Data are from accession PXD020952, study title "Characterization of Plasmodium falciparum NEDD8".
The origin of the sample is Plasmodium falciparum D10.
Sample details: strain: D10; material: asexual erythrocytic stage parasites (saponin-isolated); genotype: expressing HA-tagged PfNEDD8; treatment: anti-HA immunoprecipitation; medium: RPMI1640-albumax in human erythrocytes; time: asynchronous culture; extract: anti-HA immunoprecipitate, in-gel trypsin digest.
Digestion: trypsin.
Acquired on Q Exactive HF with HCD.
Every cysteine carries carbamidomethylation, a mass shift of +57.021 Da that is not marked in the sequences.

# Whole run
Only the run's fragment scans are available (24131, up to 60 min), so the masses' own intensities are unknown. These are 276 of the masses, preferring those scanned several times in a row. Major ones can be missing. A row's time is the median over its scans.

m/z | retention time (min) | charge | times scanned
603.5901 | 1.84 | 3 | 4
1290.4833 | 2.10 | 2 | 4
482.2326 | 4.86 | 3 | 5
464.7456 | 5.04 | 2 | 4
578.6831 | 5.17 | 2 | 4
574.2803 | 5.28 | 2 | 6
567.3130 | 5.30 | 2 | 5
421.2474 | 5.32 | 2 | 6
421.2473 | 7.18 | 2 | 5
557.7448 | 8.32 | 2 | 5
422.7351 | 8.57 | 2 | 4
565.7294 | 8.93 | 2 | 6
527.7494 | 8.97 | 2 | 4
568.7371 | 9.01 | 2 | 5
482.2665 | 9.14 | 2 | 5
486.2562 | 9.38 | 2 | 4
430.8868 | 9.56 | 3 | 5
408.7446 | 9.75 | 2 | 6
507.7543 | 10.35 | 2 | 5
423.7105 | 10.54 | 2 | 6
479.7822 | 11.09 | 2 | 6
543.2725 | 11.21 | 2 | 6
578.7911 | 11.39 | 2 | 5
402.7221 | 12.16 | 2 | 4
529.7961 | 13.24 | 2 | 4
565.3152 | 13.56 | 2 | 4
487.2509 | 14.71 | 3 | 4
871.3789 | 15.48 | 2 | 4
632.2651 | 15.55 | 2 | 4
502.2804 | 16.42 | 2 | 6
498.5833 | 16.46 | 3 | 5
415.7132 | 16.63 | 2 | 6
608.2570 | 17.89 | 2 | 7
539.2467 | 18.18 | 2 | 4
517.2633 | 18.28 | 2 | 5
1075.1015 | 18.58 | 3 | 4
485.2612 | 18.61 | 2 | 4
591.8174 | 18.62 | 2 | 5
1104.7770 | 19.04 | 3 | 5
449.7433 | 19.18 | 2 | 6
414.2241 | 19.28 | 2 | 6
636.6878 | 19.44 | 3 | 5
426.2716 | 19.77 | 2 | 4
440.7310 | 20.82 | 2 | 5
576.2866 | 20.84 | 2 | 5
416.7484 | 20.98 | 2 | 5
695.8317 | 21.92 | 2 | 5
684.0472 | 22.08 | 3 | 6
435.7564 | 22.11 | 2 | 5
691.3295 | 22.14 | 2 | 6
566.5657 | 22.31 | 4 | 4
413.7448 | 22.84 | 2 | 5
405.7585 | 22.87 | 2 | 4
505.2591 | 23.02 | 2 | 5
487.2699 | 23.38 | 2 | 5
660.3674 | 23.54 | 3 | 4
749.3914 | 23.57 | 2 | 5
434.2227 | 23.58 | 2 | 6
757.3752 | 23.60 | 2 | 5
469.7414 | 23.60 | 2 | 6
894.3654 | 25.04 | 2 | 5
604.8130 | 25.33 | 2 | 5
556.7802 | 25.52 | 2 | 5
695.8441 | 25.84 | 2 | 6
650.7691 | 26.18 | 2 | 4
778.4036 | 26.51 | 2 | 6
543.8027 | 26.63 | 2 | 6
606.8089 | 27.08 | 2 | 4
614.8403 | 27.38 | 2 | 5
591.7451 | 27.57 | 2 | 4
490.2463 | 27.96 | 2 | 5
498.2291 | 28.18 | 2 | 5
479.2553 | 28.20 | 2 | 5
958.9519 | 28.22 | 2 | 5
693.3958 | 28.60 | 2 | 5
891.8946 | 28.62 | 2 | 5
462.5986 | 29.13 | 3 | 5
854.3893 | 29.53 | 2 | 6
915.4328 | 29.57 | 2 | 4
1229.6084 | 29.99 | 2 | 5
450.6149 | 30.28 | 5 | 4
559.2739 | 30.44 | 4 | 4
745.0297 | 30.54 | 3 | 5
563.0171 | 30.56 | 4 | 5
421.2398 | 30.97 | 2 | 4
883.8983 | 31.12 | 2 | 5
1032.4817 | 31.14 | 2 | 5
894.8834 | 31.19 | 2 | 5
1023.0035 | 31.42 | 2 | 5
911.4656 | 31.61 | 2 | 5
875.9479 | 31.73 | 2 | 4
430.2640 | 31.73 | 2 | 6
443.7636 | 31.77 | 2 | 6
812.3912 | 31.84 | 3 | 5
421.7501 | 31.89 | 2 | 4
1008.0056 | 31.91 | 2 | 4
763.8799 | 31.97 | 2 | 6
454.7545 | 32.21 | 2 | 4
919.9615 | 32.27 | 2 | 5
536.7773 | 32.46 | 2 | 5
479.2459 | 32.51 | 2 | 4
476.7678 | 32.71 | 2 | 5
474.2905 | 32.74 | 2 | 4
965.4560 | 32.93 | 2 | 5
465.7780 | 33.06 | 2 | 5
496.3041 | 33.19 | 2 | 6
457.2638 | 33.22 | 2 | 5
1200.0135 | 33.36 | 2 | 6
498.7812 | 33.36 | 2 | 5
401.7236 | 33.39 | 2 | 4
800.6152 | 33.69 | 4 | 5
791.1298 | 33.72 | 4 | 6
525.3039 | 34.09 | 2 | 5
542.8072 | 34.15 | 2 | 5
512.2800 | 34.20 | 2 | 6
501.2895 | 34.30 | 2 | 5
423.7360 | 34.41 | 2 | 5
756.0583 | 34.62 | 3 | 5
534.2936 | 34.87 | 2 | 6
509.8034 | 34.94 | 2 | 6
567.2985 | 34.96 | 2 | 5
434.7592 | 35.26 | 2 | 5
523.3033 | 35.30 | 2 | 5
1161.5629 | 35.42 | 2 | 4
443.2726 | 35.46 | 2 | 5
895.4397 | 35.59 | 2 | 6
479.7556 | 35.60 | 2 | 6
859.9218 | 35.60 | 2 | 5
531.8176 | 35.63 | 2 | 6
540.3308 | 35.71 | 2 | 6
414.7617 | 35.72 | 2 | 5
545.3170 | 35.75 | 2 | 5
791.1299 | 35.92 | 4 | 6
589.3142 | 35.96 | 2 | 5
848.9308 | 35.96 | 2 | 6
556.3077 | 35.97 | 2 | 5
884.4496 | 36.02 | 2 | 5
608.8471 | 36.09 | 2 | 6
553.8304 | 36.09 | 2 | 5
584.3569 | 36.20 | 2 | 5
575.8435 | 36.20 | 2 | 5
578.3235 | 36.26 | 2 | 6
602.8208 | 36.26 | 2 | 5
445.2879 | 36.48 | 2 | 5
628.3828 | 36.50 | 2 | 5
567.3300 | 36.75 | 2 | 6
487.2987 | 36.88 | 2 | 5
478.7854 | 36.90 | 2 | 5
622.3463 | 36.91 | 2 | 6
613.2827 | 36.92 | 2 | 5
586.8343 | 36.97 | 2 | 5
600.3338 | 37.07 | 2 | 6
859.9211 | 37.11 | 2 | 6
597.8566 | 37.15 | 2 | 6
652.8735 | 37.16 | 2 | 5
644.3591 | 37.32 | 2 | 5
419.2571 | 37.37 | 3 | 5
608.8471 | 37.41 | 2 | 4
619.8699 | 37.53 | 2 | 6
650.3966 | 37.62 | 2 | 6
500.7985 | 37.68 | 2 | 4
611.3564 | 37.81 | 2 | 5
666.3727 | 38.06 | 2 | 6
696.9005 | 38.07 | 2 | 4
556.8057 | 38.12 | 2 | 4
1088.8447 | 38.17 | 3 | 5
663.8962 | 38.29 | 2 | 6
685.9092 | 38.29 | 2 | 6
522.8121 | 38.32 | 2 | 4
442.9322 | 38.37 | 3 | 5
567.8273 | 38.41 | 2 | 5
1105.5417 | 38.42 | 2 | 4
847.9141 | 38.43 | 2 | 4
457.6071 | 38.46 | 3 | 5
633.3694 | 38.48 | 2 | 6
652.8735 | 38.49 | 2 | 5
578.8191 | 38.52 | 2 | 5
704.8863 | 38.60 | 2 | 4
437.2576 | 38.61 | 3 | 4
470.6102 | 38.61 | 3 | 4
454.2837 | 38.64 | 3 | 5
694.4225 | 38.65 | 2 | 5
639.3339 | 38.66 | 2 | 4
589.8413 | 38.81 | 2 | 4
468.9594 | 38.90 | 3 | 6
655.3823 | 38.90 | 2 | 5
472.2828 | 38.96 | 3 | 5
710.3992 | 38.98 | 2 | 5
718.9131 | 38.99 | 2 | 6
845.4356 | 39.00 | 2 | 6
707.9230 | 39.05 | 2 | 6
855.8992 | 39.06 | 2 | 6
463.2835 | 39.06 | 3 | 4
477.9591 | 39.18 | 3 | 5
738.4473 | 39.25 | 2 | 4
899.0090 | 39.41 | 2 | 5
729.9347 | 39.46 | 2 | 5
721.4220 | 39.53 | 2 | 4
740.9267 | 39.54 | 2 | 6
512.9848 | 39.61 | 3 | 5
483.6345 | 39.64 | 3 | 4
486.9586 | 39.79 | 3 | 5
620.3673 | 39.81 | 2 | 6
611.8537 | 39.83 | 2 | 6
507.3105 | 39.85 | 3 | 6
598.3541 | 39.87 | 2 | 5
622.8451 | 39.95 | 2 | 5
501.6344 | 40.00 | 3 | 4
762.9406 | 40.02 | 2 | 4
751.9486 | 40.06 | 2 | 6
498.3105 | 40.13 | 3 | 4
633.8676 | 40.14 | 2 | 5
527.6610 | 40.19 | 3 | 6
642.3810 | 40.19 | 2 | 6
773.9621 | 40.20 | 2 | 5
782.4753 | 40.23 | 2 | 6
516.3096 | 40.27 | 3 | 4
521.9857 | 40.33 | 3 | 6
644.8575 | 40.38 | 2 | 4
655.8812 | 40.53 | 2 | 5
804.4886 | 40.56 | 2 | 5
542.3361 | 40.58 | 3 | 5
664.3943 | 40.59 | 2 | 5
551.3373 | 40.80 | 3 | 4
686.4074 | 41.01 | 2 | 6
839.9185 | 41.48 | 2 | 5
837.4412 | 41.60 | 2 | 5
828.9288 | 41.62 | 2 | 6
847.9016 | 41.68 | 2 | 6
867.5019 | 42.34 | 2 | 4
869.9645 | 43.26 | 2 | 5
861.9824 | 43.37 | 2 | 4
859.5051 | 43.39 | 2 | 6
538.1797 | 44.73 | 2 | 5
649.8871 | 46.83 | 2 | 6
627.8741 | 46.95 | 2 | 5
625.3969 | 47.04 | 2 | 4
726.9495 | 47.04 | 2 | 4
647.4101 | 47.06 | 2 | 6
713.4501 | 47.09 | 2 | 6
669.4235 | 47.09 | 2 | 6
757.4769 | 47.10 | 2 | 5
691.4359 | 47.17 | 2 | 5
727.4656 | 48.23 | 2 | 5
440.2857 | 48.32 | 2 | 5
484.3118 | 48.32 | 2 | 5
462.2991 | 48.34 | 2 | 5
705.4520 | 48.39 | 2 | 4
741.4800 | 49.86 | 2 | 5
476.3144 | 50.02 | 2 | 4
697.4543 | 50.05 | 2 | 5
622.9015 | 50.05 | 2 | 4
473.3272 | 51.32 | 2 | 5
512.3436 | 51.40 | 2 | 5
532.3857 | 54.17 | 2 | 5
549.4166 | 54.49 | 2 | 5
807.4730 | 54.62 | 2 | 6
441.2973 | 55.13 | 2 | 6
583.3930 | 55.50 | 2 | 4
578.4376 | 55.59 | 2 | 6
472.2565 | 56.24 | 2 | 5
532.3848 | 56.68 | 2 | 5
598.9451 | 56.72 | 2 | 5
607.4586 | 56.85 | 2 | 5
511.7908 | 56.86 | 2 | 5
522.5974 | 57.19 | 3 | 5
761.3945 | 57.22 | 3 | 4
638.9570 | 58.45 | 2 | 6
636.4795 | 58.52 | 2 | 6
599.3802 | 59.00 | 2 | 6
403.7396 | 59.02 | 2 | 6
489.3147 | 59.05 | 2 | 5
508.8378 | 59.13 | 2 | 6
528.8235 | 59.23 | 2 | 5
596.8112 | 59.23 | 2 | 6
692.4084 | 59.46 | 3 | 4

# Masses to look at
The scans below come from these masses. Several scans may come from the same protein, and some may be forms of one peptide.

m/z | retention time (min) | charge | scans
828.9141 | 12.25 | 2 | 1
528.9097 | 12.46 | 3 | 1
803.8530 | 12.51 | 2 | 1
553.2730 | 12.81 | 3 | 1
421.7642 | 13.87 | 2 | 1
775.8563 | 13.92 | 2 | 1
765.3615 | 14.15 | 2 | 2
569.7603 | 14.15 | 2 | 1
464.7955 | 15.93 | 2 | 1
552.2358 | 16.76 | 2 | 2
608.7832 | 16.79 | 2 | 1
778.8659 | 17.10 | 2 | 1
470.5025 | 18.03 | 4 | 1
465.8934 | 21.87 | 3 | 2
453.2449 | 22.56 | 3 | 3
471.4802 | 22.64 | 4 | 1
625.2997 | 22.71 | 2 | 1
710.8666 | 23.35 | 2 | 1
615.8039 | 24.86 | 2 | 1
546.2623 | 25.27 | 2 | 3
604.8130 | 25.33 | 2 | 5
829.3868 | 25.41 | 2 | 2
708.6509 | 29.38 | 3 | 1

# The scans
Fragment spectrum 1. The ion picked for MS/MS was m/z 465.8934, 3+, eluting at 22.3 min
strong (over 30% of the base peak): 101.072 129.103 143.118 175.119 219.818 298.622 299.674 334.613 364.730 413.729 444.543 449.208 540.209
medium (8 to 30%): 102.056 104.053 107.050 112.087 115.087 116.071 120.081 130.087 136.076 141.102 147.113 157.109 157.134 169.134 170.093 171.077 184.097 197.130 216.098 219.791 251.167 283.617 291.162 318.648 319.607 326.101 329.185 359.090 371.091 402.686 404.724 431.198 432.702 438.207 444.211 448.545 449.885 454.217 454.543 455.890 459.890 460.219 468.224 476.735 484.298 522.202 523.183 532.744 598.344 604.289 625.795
Rank 1: QSVEADINGLRR, carrying a calcium ion in place of two protons (+37.947 Da) at an undetermined site, 40%
Peaks accounted for: 101.07: a1, 102.06: imm(E), 112.09: imm(R-NH3), 157.11: y1-H2O, 175.12: y1, 216.10: b2, 251.17: y4^2, 299.67: y5-NH3^2, 364.73: y6^2, 432.70: y7-NH3^2, 444.21: b4, 459.89: prec-H2O^3, 460.22: prec-NH3^3, 468.22: y8-NH3^2, 476.74: y8^2, 484.30: y4-NH3, 532.74: y9-NH3^2, 598.34: y5-NH3, 625.80: y11-NH3^2

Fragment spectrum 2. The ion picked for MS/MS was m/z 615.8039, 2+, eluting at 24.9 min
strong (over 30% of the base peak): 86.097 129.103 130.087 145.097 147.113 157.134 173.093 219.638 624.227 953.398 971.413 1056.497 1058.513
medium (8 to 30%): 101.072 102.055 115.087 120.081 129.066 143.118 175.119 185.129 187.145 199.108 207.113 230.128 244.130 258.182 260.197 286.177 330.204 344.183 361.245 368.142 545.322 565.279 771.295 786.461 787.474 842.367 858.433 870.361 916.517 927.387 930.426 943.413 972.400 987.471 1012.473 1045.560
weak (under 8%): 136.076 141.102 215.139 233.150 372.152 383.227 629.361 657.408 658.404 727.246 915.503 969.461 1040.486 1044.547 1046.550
Rank 1: TAAENDFVTLK, carrying a sodium ion in place of a proton (+21.982 Da) at an undetermined site, 90%
Peaks accounted for: 86.10: imm(L/I), 120.08: imm(F), 129.10: y1-H2O, 130.09: y1-NH3, 145.10: a2, 147.11: y1, 173.09: b2, 187.15: internal-TL-CO, 215.14: internal-TL, 244.13: b3, 260.20: y2, 361.25: y3, 565.28: y10^2, 624.23: b6, 771.30: b7, 842.37: a8, 870.36: b8, 943.41: a9, 953.40: b9-H2O, 969.46: y8-H2O, 971.41: b9, 987.47: y8, 1058.51: y9

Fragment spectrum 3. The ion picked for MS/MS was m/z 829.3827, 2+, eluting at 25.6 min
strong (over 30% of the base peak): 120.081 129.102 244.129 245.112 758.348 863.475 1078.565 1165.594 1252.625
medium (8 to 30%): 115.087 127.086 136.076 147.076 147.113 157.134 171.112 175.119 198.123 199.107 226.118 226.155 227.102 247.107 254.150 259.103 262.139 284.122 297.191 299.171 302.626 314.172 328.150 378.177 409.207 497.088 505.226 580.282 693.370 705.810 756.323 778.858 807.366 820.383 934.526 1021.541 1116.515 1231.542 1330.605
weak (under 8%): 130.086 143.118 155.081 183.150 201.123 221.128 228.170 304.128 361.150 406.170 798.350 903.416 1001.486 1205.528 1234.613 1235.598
Rank 1: TPEVDDEALEKFDK, carrying a sodium ion in place of a proton (+21.982 Da) at an undetermined site, 90%
Protein: Beta-lactoglobulin (LGB, P02754, Bos taurus), a common contaminant
Peaks accounted for: 120.08: imm(F), 129.10: y1-H2O, 130.09: y1-NH3, 147.11: y1, 171.11: a2, 199.11: b2, 244.13: y2-H2O, 245.11: y2-NH3, 262.14: y2, 314.17: internal-ALE, 328.15: b3, 409.21: y3, 756.32: b13^2, 778.86: y13^2, 820.38: prec-H2O^2, 1001.49: y8, 1116.52: y9, 1231.54: y10, 1330.61: y11

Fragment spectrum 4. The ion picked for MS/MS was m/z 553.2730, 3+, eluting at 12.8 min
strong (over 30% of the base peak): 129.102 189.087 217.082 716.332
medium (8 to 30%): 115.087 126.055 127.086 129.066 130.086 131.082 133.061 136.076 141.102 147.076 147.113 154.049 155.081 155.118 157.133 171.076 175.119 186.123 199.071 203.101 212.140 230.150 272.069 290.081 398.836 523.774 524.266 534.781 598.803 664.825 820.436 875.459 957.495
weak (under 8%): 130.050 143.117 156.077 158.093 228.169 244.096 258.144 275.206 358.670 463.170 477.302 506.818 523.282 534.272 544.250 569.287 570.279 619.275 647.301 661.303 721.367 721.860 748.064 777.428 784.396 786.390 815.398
Rank 1: SELN(deam)QQHDVETTKK, 55% or SELNQ(deam)QHDVETTKK, 25% or SELNQQ(deam)HDVETTKK, 20%
Same sequence; the site is what is uncertain.
Protein: 40S ribosomal protein S6 (PF3D7_1342000, Q8IDR9)
Peaks accounted for, taking the likeliest candidate: 129.10: y1-H2O, 130.09: y1-NH3, 147.11: y1, 189.09: a2, 199.07: b2-H2O, 217.08: b2, 230.15: y4-H2O^2, 275.21: y2, 477.30: y4, 534.27: y9-H2O^2, 598.80: y10-NH3^2, 664.83: y11^2, 721.37: y12^2, 820.44: y7, 957.50: y8

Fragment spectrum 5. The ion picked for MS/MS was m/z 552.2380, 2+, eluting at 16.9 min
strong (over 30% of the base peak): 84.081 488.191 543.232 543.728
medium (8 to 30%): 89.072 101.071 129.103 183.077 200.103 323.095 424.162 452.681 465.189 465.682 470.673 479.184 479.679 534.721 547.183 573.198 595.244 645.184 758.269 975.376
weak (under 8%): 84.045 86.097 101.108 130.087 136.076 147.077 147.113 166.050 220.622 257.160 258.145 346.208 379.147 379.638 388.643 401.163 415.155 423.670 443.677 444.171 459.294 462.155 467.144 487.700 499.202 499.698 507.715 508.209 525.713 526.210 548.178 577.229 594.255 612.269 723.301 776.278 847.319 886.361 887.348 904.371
Rank 1: AQYEDIAQK and a calcium ion in place of two protons (+37.947 Da), position not fixed by the fragments, 90%
Peaks accounted for: 84.05: imm(Q-NH3), 84.08: imm(K-NH3), 86.10: imm(L/I), 101.07: imm(Q), 101.11: imm(K), 129.10: y1-H2O, 130.09: y1-NH3, 136.08: imm(Y), 147.11: y1, 183.08: b2-NH3, 200.10: b2, 257.16: y2-H2O, 258.15: y2-NH3, 346.21: y3, 459.29: y4, 467.14: internal-E(ca)DIA, 507.72: y8-H2O^2, 508.21: y8-NH3^2, 543.23: prec-H2O^2, 543.73: prec-NH3^2, 645.18: b5, 723.30: y6-H2O, 758.27: b6, 886.36: y7-H2O, 887.35: y7-NH3, 904.37: y7

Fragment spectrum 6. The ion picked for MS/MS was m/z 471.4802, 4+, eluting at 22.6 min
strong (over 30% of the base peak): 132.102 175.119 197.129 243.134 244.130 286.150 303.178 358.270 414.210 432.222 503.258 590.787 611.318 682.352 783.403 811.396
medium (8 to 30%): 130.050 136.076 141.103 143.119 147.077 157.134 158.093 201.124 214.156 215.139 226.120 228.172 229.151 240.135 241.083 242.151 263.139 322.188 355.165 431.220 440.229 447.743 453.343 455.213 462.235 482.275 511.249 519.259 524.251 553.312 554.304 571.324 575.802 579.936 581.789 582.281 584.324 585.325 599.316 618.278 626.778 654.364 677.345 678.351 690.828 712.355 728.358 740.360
Rank 1: KQISNLQQSISDAEQR, carrying a calcium ion in place of two protons (+37.947 Da) at an undetermined site, 40%
Peaks accounted for: 158.09: y1-NH3, 175.12: y1, 240.14: b2-NH3, 286.15: y2-NH3, 303.18: y2, 414.21: y3-H2O, 432.22: y3, 503.26: y4, 553.31: b5-H2O, 571.32: b5, 690.83: b12^2

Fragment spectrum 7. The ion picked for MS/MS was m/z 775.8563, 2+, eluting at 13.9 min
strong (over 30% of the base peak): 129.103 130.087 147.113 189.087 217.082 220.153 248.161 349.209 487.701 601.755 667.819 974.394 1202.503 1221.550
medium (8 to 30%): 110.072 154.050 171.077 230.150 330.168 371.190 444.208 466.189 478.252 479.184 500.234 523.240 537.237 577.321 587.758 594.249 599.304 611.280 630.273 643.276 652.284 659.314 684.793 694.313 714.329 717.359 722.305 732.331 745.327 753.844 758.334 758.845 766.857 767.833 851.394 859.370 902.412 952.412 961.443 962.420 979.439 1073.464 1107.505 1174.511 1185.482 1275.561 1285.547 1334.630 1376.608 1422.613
Rank 1: SELNQQHDVETTK with a sodium ion in place of a proton (+21.982 Da); the site is not settled, 90%
Protein: 40S ribosomal protein S6 (PF3D7_1342000, Q8IDR9)
Peaks accounted for: 110.07: imm(H), 129.10: y1-H2O, 130.09: y1-NH3, 147.11: y1, 189.09: a2, 217.08: b2, 230.15: y2-H2O, 248.16: y2, 330.17: b3, 349.21: y3, 444.21: b4, 478.25: y4, 479.18: b8-NH3^2, 487.70: b8^2, 537.24: b9^2, 577.32: y5, 601.76: b10^2, 611.28: y10^2, 643.28: b11-H2O^2, 652.28: b11^2, 667.82: y11^2, 714.33: y6, 766.86: prec-H2O^2, 851.39: y7, 961.44: y8-H2O, 962.42: y8-NH3, 974.39: b8, 979.44: y8, 1073.46: b9, 1107.51: y9, 1174.51: a10, 1185.48: b10-NH3, 1202.50: b10, 1221.55: y10, 1285.55: b11-H2O, 1334.63: y11

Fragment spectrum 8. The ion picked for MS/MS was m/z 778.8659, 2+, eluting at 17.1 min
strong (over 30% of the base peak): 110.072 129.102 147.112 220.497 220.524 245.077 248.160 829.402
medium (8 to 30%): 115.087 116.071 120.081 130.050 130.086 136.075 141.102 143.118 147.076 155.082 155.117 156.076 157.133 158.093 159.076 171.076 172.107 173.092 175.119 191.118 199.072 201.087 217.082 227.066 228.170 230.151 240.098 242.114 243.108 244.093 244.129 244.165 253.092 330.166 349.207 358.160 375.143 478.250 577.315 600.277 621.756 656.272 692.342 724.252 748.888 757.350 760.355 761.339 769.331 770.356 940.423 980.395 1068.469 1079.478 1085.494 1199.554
Relative to scan 7, this peptide measures about 6.02 Da heavier. Shared peaks include scan 7's y1, y2, y3, y4 and y5. Moved by the same mass: scan 7's b8 to 980.40, b9 to 1079.48.
Rank 1: (fo)-SELNQQHDVETTK, 85% or S(fo)ELNQQHDVETTK, 5%
Same sequence; the site is what is uncertain.
Protein: 40S ribosomal protein S6 (PF3D7_1342000, Q8IDR9)
Peaks accounted for, taking the likeliest candidate: 110.07: imm(H), 129.10: y1-H2O, 130.09: y1-NH3, 147.11: y1, 217.08: a2, 227.07: b2-H2O, 230.15: y2-H2O, 245.08: b2, 248.16: y2, 330.17: a3, 349.21: y3, 358.16: b3, 478.25: y4, 577.32: y5, 600.28: y10^2, 692.34: y6, 770.36: prec-NH3^2, 829.40: y7, 940.42: y8-NH3, 980.40: b8, 1079.48: b9, 1199.55: y10

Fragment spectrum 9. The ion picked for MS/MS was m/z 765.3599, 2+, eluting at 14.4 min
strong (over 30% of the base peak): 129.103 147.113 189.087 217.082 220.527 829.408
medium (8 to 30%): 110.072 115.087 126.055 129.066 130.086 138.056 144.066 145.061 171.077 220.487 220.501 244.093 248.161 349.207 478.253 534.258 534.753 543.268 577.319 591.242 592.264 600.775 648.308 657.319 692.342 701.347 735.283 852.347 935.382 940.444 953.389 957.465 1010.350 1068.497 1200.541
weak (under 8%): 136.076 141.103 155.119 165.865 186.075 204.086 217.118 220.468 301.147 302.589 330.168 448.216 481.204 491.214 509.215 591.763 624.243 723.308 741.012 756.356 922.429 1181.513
Compared with scan 7, the neutral mass is about 20.99 Da lighter. The peaks in common include that scan's b2, b3, y1, y2, y3, y4 and y5. Shifted by that mass, divided by the ion's charge: that scan's b8 to 953.39, b10 to 1181.51, y10 to 1200.54, y10^2 to 600.78, y11^2 to 657.32.
Rank 1: SELN(deam)QQHDVETTK, 95%
Protein: 40S ribosomal protein S6 (PF3D7_1342000, Q8IDR9)
Peaks accounted for: 110.07: imm(H), 129.10: y1-H2O, 130.09: y1-NH3, 147.11: y1, 189.09: a2, 217.08: b2, 244.09: internal-N(deam)Q, 248.16: y2, 330.17: b3, 349.21: y3, 478.25: y4, 481.20: internal-HDVE, 509.22: internal-N(deam)QQH, 534.26: y9-H2O^2, 534.75: y9-NH3^2, 543.27: y9^2, 577.32: y5, 591.76: y10-H2O^2, 592.26: y10-NH3^2, 600.78: y10^2, 648.31: y11-H2O^2, 657.32: y11^2, 692.34: y6, 756.36: prec-H2O^2, 829.41: y7, 935.38: b8-H2O, 940.44: y8-NH3, 953.39: b8, 957.47: y8, 1068.50: y9-NH3, 1181.51: b10, 1200.54: y10

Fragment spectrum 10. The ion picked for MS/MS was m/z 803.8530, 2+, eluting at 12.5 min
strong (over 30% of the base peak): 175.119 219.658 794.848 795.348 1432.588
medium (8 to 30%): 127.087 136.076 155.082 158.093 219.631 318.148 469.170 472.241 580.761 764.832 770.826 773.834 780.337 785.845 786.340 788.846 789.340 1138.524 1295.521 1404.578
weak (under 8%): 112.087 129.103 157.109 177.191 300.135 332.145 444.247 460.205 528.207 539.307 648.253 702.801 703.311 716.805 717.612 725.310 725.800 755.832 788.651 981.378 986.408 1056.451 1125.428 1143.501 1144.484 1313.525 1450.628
Rank 1: GPYESGSGHSSGLGHR plus a sodium ion in place of a proton (+21.982 Da), site not determined, 90%
Peaks accounted for: 112.09: imm(R-NH3), 127.09: a2, 136.08: imm(Y), 155.08: b2, 157.11: y1-H2O, 158.09: y1-NH3, 175.12: y1, 300.14: b3-H2O, 318.15: b3, 469.17: b4, 539.31: y5, 716.81: b15^2, 794.85: prec-H2O^2, 795.35: prec-NH3^2, 981.38: b10, 1125.43: b12, 1138.52: y12, 1295.52: b14, 1432.59: b15

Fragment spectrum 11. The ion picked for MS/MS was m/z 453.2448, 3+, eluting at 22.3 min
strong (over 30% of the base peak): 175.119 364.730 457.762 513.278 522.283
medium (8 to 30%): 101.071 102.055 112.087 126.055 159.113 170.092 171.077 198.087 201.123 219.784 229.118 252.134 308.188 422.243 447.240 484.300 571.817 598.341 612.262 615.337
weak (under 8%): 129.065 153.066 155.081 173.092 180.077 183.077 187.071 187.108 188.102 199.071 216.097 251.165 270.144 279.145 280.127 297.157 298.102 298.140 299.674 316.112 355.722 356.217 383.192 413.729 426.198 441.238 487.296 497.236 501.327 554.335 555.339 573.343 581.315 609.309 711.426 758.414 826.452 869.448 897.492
Rank 1: QSVEADINGLRR, 99%
Peaks accounted for: 101.07: a1, 102.06: imm(E), 112.09: imm(R-NH3), 159.11: internal-SV-CO, 175.12: y1, 187.07: internal-AD, 187.11: internal-SV, 188.10: a2, 198.09: b2-H2O, 199.07: b2-NH3, 201.12: internal-VE-CO, 216.10: b2, 229.12: internal-VE, 251.17: y4^2, 297.16: b3-H2O, 298.10: internal-EAD-H2O, 298.14: b3-NH3, 299.67: y5-NH3^2, 308.19: y5^2, 316.11: internal-EAD, 356.22: y6-NH3^2, 364.73: y6^2, 413.73: y7-NH3^2, 422.24: y7^2, 426.20: b4-H2O, 447.24: prec-H2O^3, 457.76: y8^2, 484.30: y4-NH3, 497.24: b5-H2O, 501.33: y4, 513.28: y9-H2O^2, 522.28: y9^2, 571.82: y10^2, 598.34: y5-NH3, 612.26: b6-H2O, 615.34: y11^2, 711.43: y6-NH3, 826.45: y7-NH3, 897.49: y8-NH3

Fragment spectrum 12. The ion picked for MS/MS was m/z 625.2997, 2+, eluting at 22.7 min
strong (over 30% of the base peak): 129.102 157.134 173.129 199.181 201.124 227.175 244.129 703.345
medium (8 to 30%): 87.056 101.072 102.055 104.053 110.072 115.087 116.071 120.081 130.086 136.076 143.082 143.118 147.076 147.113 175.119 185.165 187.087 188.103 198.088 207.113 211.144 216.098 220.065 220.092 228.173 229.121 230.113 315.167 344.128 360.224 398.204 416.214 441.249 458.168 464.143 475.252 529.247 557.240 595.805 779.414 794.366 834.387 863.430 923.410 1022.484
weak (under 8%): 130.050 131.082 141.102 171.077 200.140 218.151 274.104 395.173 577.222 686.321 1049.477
Rank 1: SINTMPMDNVK, 99%
Protein: WD repeat-containing protein, putative (PF3D7_0321800, O97292)
Peaks accounted for: 87.06: imm(N), 104.05: imm(M), 129.10: y1-H2O, 130.09: y1-NH3, 147.11: y1, 173.13: a2, 201.12: b2, 315.17: b3, 344.13: internal-PMD, 360.22: y3, 398.20: b4-H2O, 416.21: b4, 458.17: internal-PMDN, 475.25: y4, 529.25: b5-H2O, 557.24: internal-PMDNV, 686.32: y6-NH3, 703.35: y6, 834.39: y7, 1049.48: y9

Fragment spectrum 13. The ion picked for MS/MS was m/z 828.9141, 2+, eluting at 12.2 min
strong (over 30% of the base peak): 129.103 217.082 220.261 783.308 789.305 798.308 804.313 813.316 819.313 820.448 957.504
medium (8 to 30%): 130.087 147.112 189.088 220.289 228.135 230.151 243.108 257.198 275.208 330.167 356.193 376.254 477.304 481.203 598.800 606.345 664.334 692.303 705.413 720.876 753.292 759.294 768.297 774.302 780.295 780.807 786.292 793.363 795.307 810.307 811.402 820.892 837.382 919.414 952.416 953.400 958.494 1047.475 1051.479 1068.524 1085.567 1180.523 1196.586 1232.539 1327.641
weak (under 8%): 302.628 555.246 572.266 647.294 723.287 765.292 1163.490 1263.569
Compared with scan 7, the neutral mass is about 106.12 Da heavier. Shared peaks include scan 7's b2, b3 and y1. Moved by the same mass, divided by the ion's charge: that scan's y6 to 820.45 (y7 here), y7 to 957.50 (y8 here), y8 to 1085.57 (y9 here), y10 to 1327.64 (y11 here), y10^2 to 664.33 (y11^2 here).
Rank 1: SELNQQHDVETTKK, 99%
Protein: 40S ribosomal protein S6 (PF3D7_1342000, Q8IDR9)
Peaks accounted for: 129.10: y1-H2O, 130.09: y1-NH3, 147.11: y1, 189.09: a2, 217.08: b2, 257.20: y2-H2O, 275.21: y2, 330.17: b3, 356.19: internal-LNQ, 376.25: y3, 477.30: y4, 481.20: internal-HDVE, 555.25: b5-NH3, 572.27: b5, 598.80: y10-NH3^2, 606.35: y5, 664.33: y11^2, 705.41: y6, 720.88: y12^2, 820.45: y7, 837.38: b7, 952.42: b8, 957.50: y8, 1051.48: b9, 1068.52: y9-NH3, 1085.57: y9, 1163.49: b10-NH3, 1180.52: b10, 1196.59: y10-NH3, 1263.57: b11-H2O, 1327.64: y11

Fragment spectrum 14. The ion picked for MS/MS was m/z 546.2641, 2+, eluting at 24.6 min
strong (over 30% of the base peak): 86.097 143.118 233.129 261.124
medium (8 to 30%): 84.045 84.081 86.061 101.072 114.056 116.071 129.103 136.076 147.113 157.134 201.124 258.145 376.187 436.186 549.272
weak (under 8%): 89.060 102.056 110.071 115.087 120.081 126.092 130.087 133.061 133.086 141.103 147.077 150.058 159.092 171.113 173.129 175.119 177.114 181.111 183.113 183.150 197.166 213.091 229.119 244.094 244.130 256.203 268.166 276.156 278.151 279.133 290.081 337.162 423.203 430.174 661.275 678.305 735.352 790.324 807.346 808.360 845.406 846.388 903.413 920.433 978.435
Rank 1: LDQWLCEK, 99%
Protein: Alpha-lactalbumin (LALBA, P00711, Bos taurus), a common contaminant
Peaks accounted for: 84.05: imm(E-H2O), 84.08: imm(K-NH3), 86.10: imm(L/I), 101.07: imm(Q), 102.06: imm(E), 129.10: y1-H2O, 130.09: y1-NH3, 147.11: y1, 159.09: imm(W), 201.12: a2, 229.12: b2, 258.15: y2-H2O, 276.16: y2, 423.20: y6-H2O^2, 430.17: internal-DQW, 436.19: y3, 549.27: y4, 735.35: y5, 845.41: y6-H2O, 846.39: y6-NH3, 978.44: y7

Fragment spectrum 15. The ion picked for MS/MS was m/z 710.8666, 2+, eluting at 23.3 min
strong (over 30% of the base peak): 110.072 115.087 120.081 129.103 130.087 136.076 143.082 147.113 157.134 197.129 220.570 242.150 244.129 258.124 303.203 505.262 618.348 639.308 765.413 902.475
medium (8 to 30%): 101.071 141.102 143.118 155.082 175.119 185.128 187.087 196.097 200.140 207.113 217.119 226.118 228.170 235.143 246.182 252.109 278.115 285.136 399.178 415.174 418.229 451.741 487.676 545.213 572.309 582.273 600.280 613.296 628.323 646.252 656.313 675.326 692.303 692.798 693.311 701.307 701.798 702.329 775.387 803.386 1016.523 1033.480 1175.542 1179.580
Rank 1: AAVYNHFISDGVK, 99%
Protein: Complement C3 (C3, Q2UVX4, Bos taurus), a common contaminant
Peaks accounted for: 110.07: imm(H), 115.09: a2, 120.08: imm(F), 129.10: y1-H2O, 130.09: y1-NH3, 136.08: imm(Y), 143.08: b2, 147.11: y1, 228.17: y2-H2O, 242.15: b3, 246.18: y2, 252.11: internal-NH, 278.12: internal-YN, 285.14: internal-HF, 303.20: y3, 399.18: internal-NHF, 415.17: internal-YNH, 418.23: y4, 451.74: y8^2, 505.26: y5, 618.35: y6, 628.32: a6, 656.31: b6, 765.41: y7, 775.39: a7, 803.39: b7, 902.48: y8, 1016.52: y9, 1175.54: b11, 1179.58: y10

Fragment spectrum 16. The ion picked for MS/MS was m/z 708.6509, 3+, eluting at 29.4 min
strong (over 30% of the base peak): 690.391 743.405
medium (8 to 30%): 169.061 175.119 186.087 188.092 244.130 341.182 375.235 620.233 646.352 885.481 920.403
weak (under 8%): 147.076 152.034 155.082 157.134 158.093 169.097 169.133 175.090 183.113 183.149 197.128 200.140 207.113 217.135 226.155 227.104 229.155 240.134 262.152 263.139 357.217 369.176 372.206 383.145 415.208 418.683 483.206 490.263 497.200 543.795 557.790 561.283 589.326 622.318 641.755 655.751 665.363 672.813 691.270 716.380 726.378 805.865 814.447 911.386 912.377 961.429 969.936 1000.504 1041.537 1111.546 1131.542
Rank 1: GQVGGDVNVEMDAAPGVDLSR, carrying a calcium ion in place of two protons (+37.947 Da) at an undetermined site, 90%
Peaks accounted for: 158.09: a2, 169.06: b2-NH3, 175.12: y1, 186.09: b2, 240.13: internal-AAP, 262.15: y2, 369.18: internal-PGVD, 372.21: y7^2, 375.24: y3, 490.26: y4, 589.33: y5, 646.35: y6, 726.38: y7-NH3, 743.41: y7, 814.45: y8, 885.48: y9, 911.39: y18-H2O^2, 920.40: y18^2, 969.94: y19^2, 1000.50: y10, 1131.54: y11

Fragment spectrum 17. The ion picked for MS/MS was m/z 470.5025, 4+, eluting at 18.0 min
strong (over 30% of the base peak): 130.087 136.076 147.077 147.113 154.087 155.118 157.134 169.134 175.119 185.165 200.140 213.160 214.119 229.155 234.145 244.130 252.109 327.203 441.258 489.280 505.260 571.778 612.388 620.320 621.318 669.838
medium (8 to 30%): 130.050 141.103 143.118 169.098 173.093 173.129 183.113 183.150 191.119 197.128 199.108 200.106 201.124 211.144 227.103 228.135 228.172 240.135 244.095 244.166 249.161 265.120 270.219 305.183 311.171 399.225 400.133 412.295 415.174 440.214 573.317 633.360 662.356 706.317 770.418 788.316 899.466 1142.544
Rank 1: IVNITPVNEEHKAEASK, 99%
Protein: Uncharacterized protein (Q9NFH4)
Peaks accounted for: 130.09: y1-NH3, 147.11: y1, 185.17: a2, 213.16: b2, 234.15: y2, 244.13: y5-H2O^2, 305.18: y3, 311.17: internal-PVN, 327.20: b3, 440.21: internal-PVNE, 505.26: y5, 571.78: y10^2, 621.32: y11^2, 633.36: y6, 669.84: y12^2, 706.32: internal-PVNEEH, 770.42: y7, 899.47: y8, 1142.54: y10

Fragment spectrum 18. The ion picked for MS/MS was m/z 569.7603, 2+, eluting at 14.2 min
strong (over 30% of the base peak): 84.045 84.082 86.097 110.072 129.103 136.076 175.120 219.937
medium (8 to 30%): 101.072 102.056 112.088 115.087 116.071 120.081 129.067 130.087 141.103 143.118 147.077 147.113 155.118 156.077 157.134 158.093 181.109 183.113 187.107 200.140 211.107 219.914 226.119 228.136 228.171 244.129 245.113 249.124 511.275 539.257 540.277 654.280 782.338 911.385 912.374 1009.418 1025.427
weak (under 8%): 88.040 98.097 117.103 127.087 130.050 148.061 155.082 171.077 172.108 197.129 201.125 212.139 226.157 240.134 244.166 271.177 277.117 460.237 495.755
Rank 1: LNEQDNSYR, 99%
Protein: WD repeat-containing protein, putative (PF3D7_0321800, O97292)
Peaks accounted for: 84.05: imm(E-H2O), 86.10: imm(L/I), 88.04: imm(D), 101.07: imm(Q), 102.06: imm(E), 112.09: imm(R-NH3), 136.08: imm(Y), 158.09: y1-NH3, 175.12: y1, 200.14: a2, 211.11: b2-NH3, 228.14: b2, 539.26: y4, 654.28: y5, 782.34: y6, 911.39: y7, 1025.43: y8

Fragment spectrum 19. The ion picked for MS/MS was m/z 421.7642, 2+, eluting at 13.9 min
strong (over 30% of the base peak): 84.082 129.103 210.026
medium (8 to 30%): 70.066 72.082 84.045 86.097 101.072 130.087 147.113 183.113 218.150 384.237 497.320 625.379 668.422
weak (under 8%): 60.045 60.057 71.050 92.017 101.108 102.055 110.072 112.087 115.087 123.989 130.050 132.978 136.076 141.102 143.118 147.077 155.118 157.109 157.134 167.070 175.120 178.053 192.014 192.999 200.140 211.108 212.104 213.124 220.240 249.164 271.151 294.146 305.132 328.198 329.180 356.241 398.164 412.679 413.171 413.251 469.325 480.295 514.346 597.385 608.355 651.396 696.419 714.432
Rank 1: RNLLQAK, 98%
Protein: 40S ribosomal protein S6 (PF3D7_1342000, Q8IDR9)
Peaks accounted for: 84.05: imm(Q-NH3), 84.08: imm(K-NH3), 86.10: imm(L/I), 101.07: imm(Q), 101.11: imm(K), 112.09: imm(R-NH3), 129.10: y1-H2O, 130.09: y1-NH3, 147.11: y1, 200.14: y2-H2O, 218.15: y2, 249.16: b4^2, 271.15: b2, 328.20: y3-H2O, 329.18: y3-NH3, 356.24: a3, 384.24: b3, 413.25: prec-NH3^2, 469.33: a4, 480.30: b4-NH3, 497.32: b4, 597.39: a5, 608.36: b5-NH3, 625.38: b5, 668.42: a6, 696.42: b6

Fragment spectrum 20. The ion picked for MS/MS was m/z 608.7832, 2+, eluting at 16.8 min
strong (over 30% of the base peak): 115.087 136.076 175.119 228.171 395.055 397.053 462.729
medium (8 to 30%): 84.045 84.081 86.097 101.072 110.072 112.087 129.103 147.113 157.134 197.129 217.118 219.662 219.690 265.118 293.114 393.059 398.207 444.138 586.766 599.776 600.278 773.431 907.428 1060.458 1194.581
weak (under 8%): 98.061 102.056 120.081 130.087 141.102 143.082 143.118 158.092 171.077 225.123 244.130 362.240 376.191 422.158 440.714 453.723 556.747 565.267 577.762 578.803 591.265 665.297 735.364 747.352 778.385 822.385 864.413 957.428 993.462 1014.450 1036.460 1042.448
Rank 1: unidentified

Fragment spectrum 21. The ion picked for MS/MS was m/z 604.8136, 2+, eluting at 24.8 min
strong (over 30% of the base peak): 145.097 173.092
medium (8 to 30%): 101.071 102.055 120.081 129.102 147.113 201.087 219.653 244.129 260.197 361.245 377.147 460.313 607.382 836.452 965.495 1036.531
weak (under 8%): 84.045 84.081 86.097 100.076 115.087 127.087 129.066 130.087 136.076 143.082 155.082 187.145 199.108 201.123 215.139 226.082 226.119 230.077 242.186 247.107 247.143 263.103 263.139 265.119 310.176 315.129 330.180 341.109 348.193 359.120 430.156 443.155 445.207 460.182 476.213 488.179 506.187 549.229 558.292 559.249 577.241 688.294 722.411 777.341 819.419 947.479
Compared with scan 2, the neutral mass is about 21.98 Da lighter. The peaks in common include that scan's b2, b3, y1, y2 and y3. Shifted by that mass: scan 2's y8 to 965.50, y9 to 1036.53.
Rank 1: TAAENDFVTLK, 99%
Peaks accounted for: 84.05: imm(E-H2O), 84.08: imm(K-NH3), 86.10: imm(L/I), 102.06: imm(E), 115.09: internal-AA-CO, 120.08: imm(F), 129.10: y1-H2O, 130.09: y1-NH3, 143.08: internal-AA, 145.10: a2, 147.11: y1, 155.08: b2-H2O, 173.09: b2, 187.15: internal-TL-CO, 201.09: internal-AE, 201.12: internal-VT, 215.14: internal-TL, 226.12: b3-H2O, 230.08: internal-ND, 242.19: y2-H2O, 244.13: b3, 247.14: internal-FV, 260.20: y2, 263.10: internal-DF, 315.13: internal-AEN, 330.18: internal-FVT-H2O, 341.11: internal-END-H2O, 348.19: internal-FVT, 359.12: internal-END, 361.25: y3, 377.15: internal-NDF, 430.16: internal-AEND, 460.31: y4, 476.21: internal-NDFV, 506.19: internal-ENDF, 607.38: y5, 722.41: y6, 819.42: y7-NH3, 836.45: y7, 947.48: y8-H2O, 965.50: y8, 1036.53: y9

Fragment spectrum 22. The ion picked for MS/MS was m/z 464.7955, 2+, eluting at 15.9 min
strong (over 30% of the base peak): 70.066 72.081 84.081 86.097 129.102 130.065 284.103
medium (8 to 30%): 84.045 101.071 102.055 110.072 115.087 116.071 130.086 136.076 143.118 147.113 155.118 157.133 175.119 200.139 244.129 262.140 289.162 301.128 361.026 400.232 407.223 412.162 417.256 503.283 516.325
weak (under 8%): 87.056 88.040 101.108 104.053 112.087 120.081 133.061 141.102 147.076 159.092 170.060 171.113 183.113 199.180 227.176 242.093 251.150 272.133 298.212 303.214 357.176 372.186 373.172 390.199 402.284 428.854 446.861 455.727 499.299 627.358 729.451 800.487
Rank 1: KALILQDK, 99%
Protein: 60S ribosomal protein L5, putative (PF3D7_1424100, Q8ILL3)
Peaks accounted for: 84.05: imm(Q-NH3), 84.08: imm(K-NH3), 86.10: imm(L/I), 88.04: imm(D), 101.07: imm(Q), 101.11: a1, 129.10: y1-H2O, 130.09: y1-NH3, 147.11: y1, 183.11: b2-NH3, 200.14: b2, 244.13: y2-H2O, 262.14: y2, 372.19: y3-H2O, 373.17: y3-NH3, 390.20: y3, 503.28: y4, 729.45: y6, 800.49: y7

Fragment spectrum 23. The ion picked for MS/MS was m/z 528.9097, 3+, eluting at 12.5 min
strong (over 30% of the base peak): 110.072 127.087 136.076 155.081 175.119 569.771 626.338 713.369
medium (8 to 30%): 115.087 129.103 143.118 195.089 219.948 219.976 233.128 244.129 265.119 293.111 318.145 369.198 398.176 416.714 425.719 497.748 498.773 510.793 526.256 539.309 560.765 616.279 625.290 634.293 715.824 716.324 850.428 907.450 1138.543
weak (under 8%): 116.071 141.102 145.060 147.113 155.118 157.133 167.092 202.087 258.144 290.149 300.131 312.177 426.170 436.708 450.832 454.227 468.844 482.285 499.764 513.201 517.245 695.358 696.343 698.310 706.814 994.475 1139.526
Compared with scan 10, this peptide measures about 21.98 Da lighter. The peaks in common include that scan's b2, b3, y1, y5 and y12.
Rank 1: GPYESGSGHSSGLGHR, 99%
Peaks accounted for: 110.07: imm(H), 127.09: a2, 136.08: imm(Y), 145.06: internal-SG, 155.08: b2, 167.09: internal-GH-CO, 175.12: y1, 195.09: internal-GH, 258.14: internal-SGL, 265.12: internal-YE-CO, 290.15: a3, 293.11: internal-YE, 300.13: b3-H2O, 312.18: y2, 318.15: b3, 369.20: y3, 416.71: y8-H2O^2, 425.72: y8^2, 454.23: y9^2, 482.29: y4, 497.75: y10^2, 517.25: y11-H2O^2, 526.26: y11^2, 539.31: y5, 560.77: y12-H2O^2, 569.77: y12^2, 625.29: y13-H2O^2, 626.34: y6, 634.29: y13^2, 695.36: y7-H2O, 696.34: y7-NH3, 706.81: y14-H2O^2, 713.37: y7, 715.82: y14^2, 716.32: y14^2 13C, 850.43: y8, 907.45: y9, 994.48: y10, 1138.54: y12

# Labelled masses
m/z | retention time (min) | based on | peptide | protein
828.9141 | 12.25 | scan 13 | SELNQQHDVETTKK | 40S ribosomal protein S6 (Q8IDR9)
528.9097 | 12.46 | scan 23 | GPYESGSGHSSGLGHR | -
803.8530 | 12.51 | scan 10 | GPYESGSGHSSGLGHR and a sodium ion in place of a proton (+21.982 Da), position not fixed by the fragments | -
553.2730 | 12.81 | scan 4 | SELN(deam)QQHDVETTKK (site uncertain) | 40S ribosomal protein S6 (Q8IDR9)
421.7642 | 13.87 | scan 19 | RNLLQAK | 40S ribosomal protein S6 (Q8IDR9)
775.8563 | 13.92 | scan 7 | SELNQQHDVETTK with a sodium ion in place of a proton (+21.982 Da); the site is not settled | 40S ribosomal protein S6 (Q8IDR9)
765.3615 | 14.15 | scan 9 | SELN(deam)QQHDVETTK | 40S ribosomal protein S6 (Q8IDR9)
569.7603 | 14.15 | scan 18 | LNEQDNSYR | WD repeat-containing protein, putative (O97292)
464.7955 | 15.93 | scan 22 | KALILQDK | 60S ribosomal protein L5, putative (Q8ILL3)
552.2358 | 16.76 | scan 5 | AQYEDIAQK plus a calcium ion in place of two protons (+37.947 Da), site not determined | -
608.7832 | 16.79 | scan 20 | unassigned | -
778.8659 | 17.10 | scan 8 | (fo)-SELNQQHDVETTK (site uncertain) | 40S ribosomal protein S6 (Q8IDR9)
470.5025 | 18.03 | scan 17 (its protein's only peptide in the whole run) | IVNITPVNEEHKAEASK | Uncharacterized protein (Q9NFH4) (rests on one peptide)
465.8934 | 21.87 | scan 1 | QSVEADINGLRR + a calcium ion in place of two protons (+37.947 Da) (site open) (only a guess) | -
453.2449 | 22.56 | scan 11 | QSVEADINGLRR | -
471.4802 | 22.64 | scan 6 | KQISNLQQSISDAEQR + a calcium ion in place of two protons (+37.947 Da) (site open) (only a guess) | -
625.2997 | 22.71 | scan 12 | SINTMPMDNVK | WD repeat-containing protein, putative (O97292)
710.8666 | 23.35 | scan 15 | AAVYNHFISDGVK | C3 of Bos taurus, a contaminant
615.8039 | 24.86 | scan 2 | TAAENDFVTLK with a sodium ion in place of a proton (+21.982 Da); the site is not settled | -
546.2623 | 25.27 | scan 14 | LDQWLCEK | LALBA of Bos taurus, a contaminant
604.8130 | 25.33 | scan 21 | TAAENDFVTLK | -
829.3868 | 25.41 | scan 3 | TPEVDDEALEKFDK + a sodium ion in place of a proton (+21.982 Da) (site open) | LGB of Bos taurus, a contaminant
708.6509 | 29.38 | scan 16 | GQVGGDVNVEMDAAPGVDLSR, carrying a calcium ion in place of two protons (+37.947 Da) at an undetermined site | -

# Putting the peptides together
- Scans 4, 7, 8, 9, 13 and 19: 3 peptides of 40S ribosomal protein S6 (PF3D7_1342000, Q8IDR9). These scans cover residues 188-194 and 217-230 of its 306 residues.
- Scans 12 and 18: 2 peptides of WD repeat-containing protein, putative (PF3D7_0321800, O97292). These scans cover residues 667-677 and 808-816 of its 2706 residues.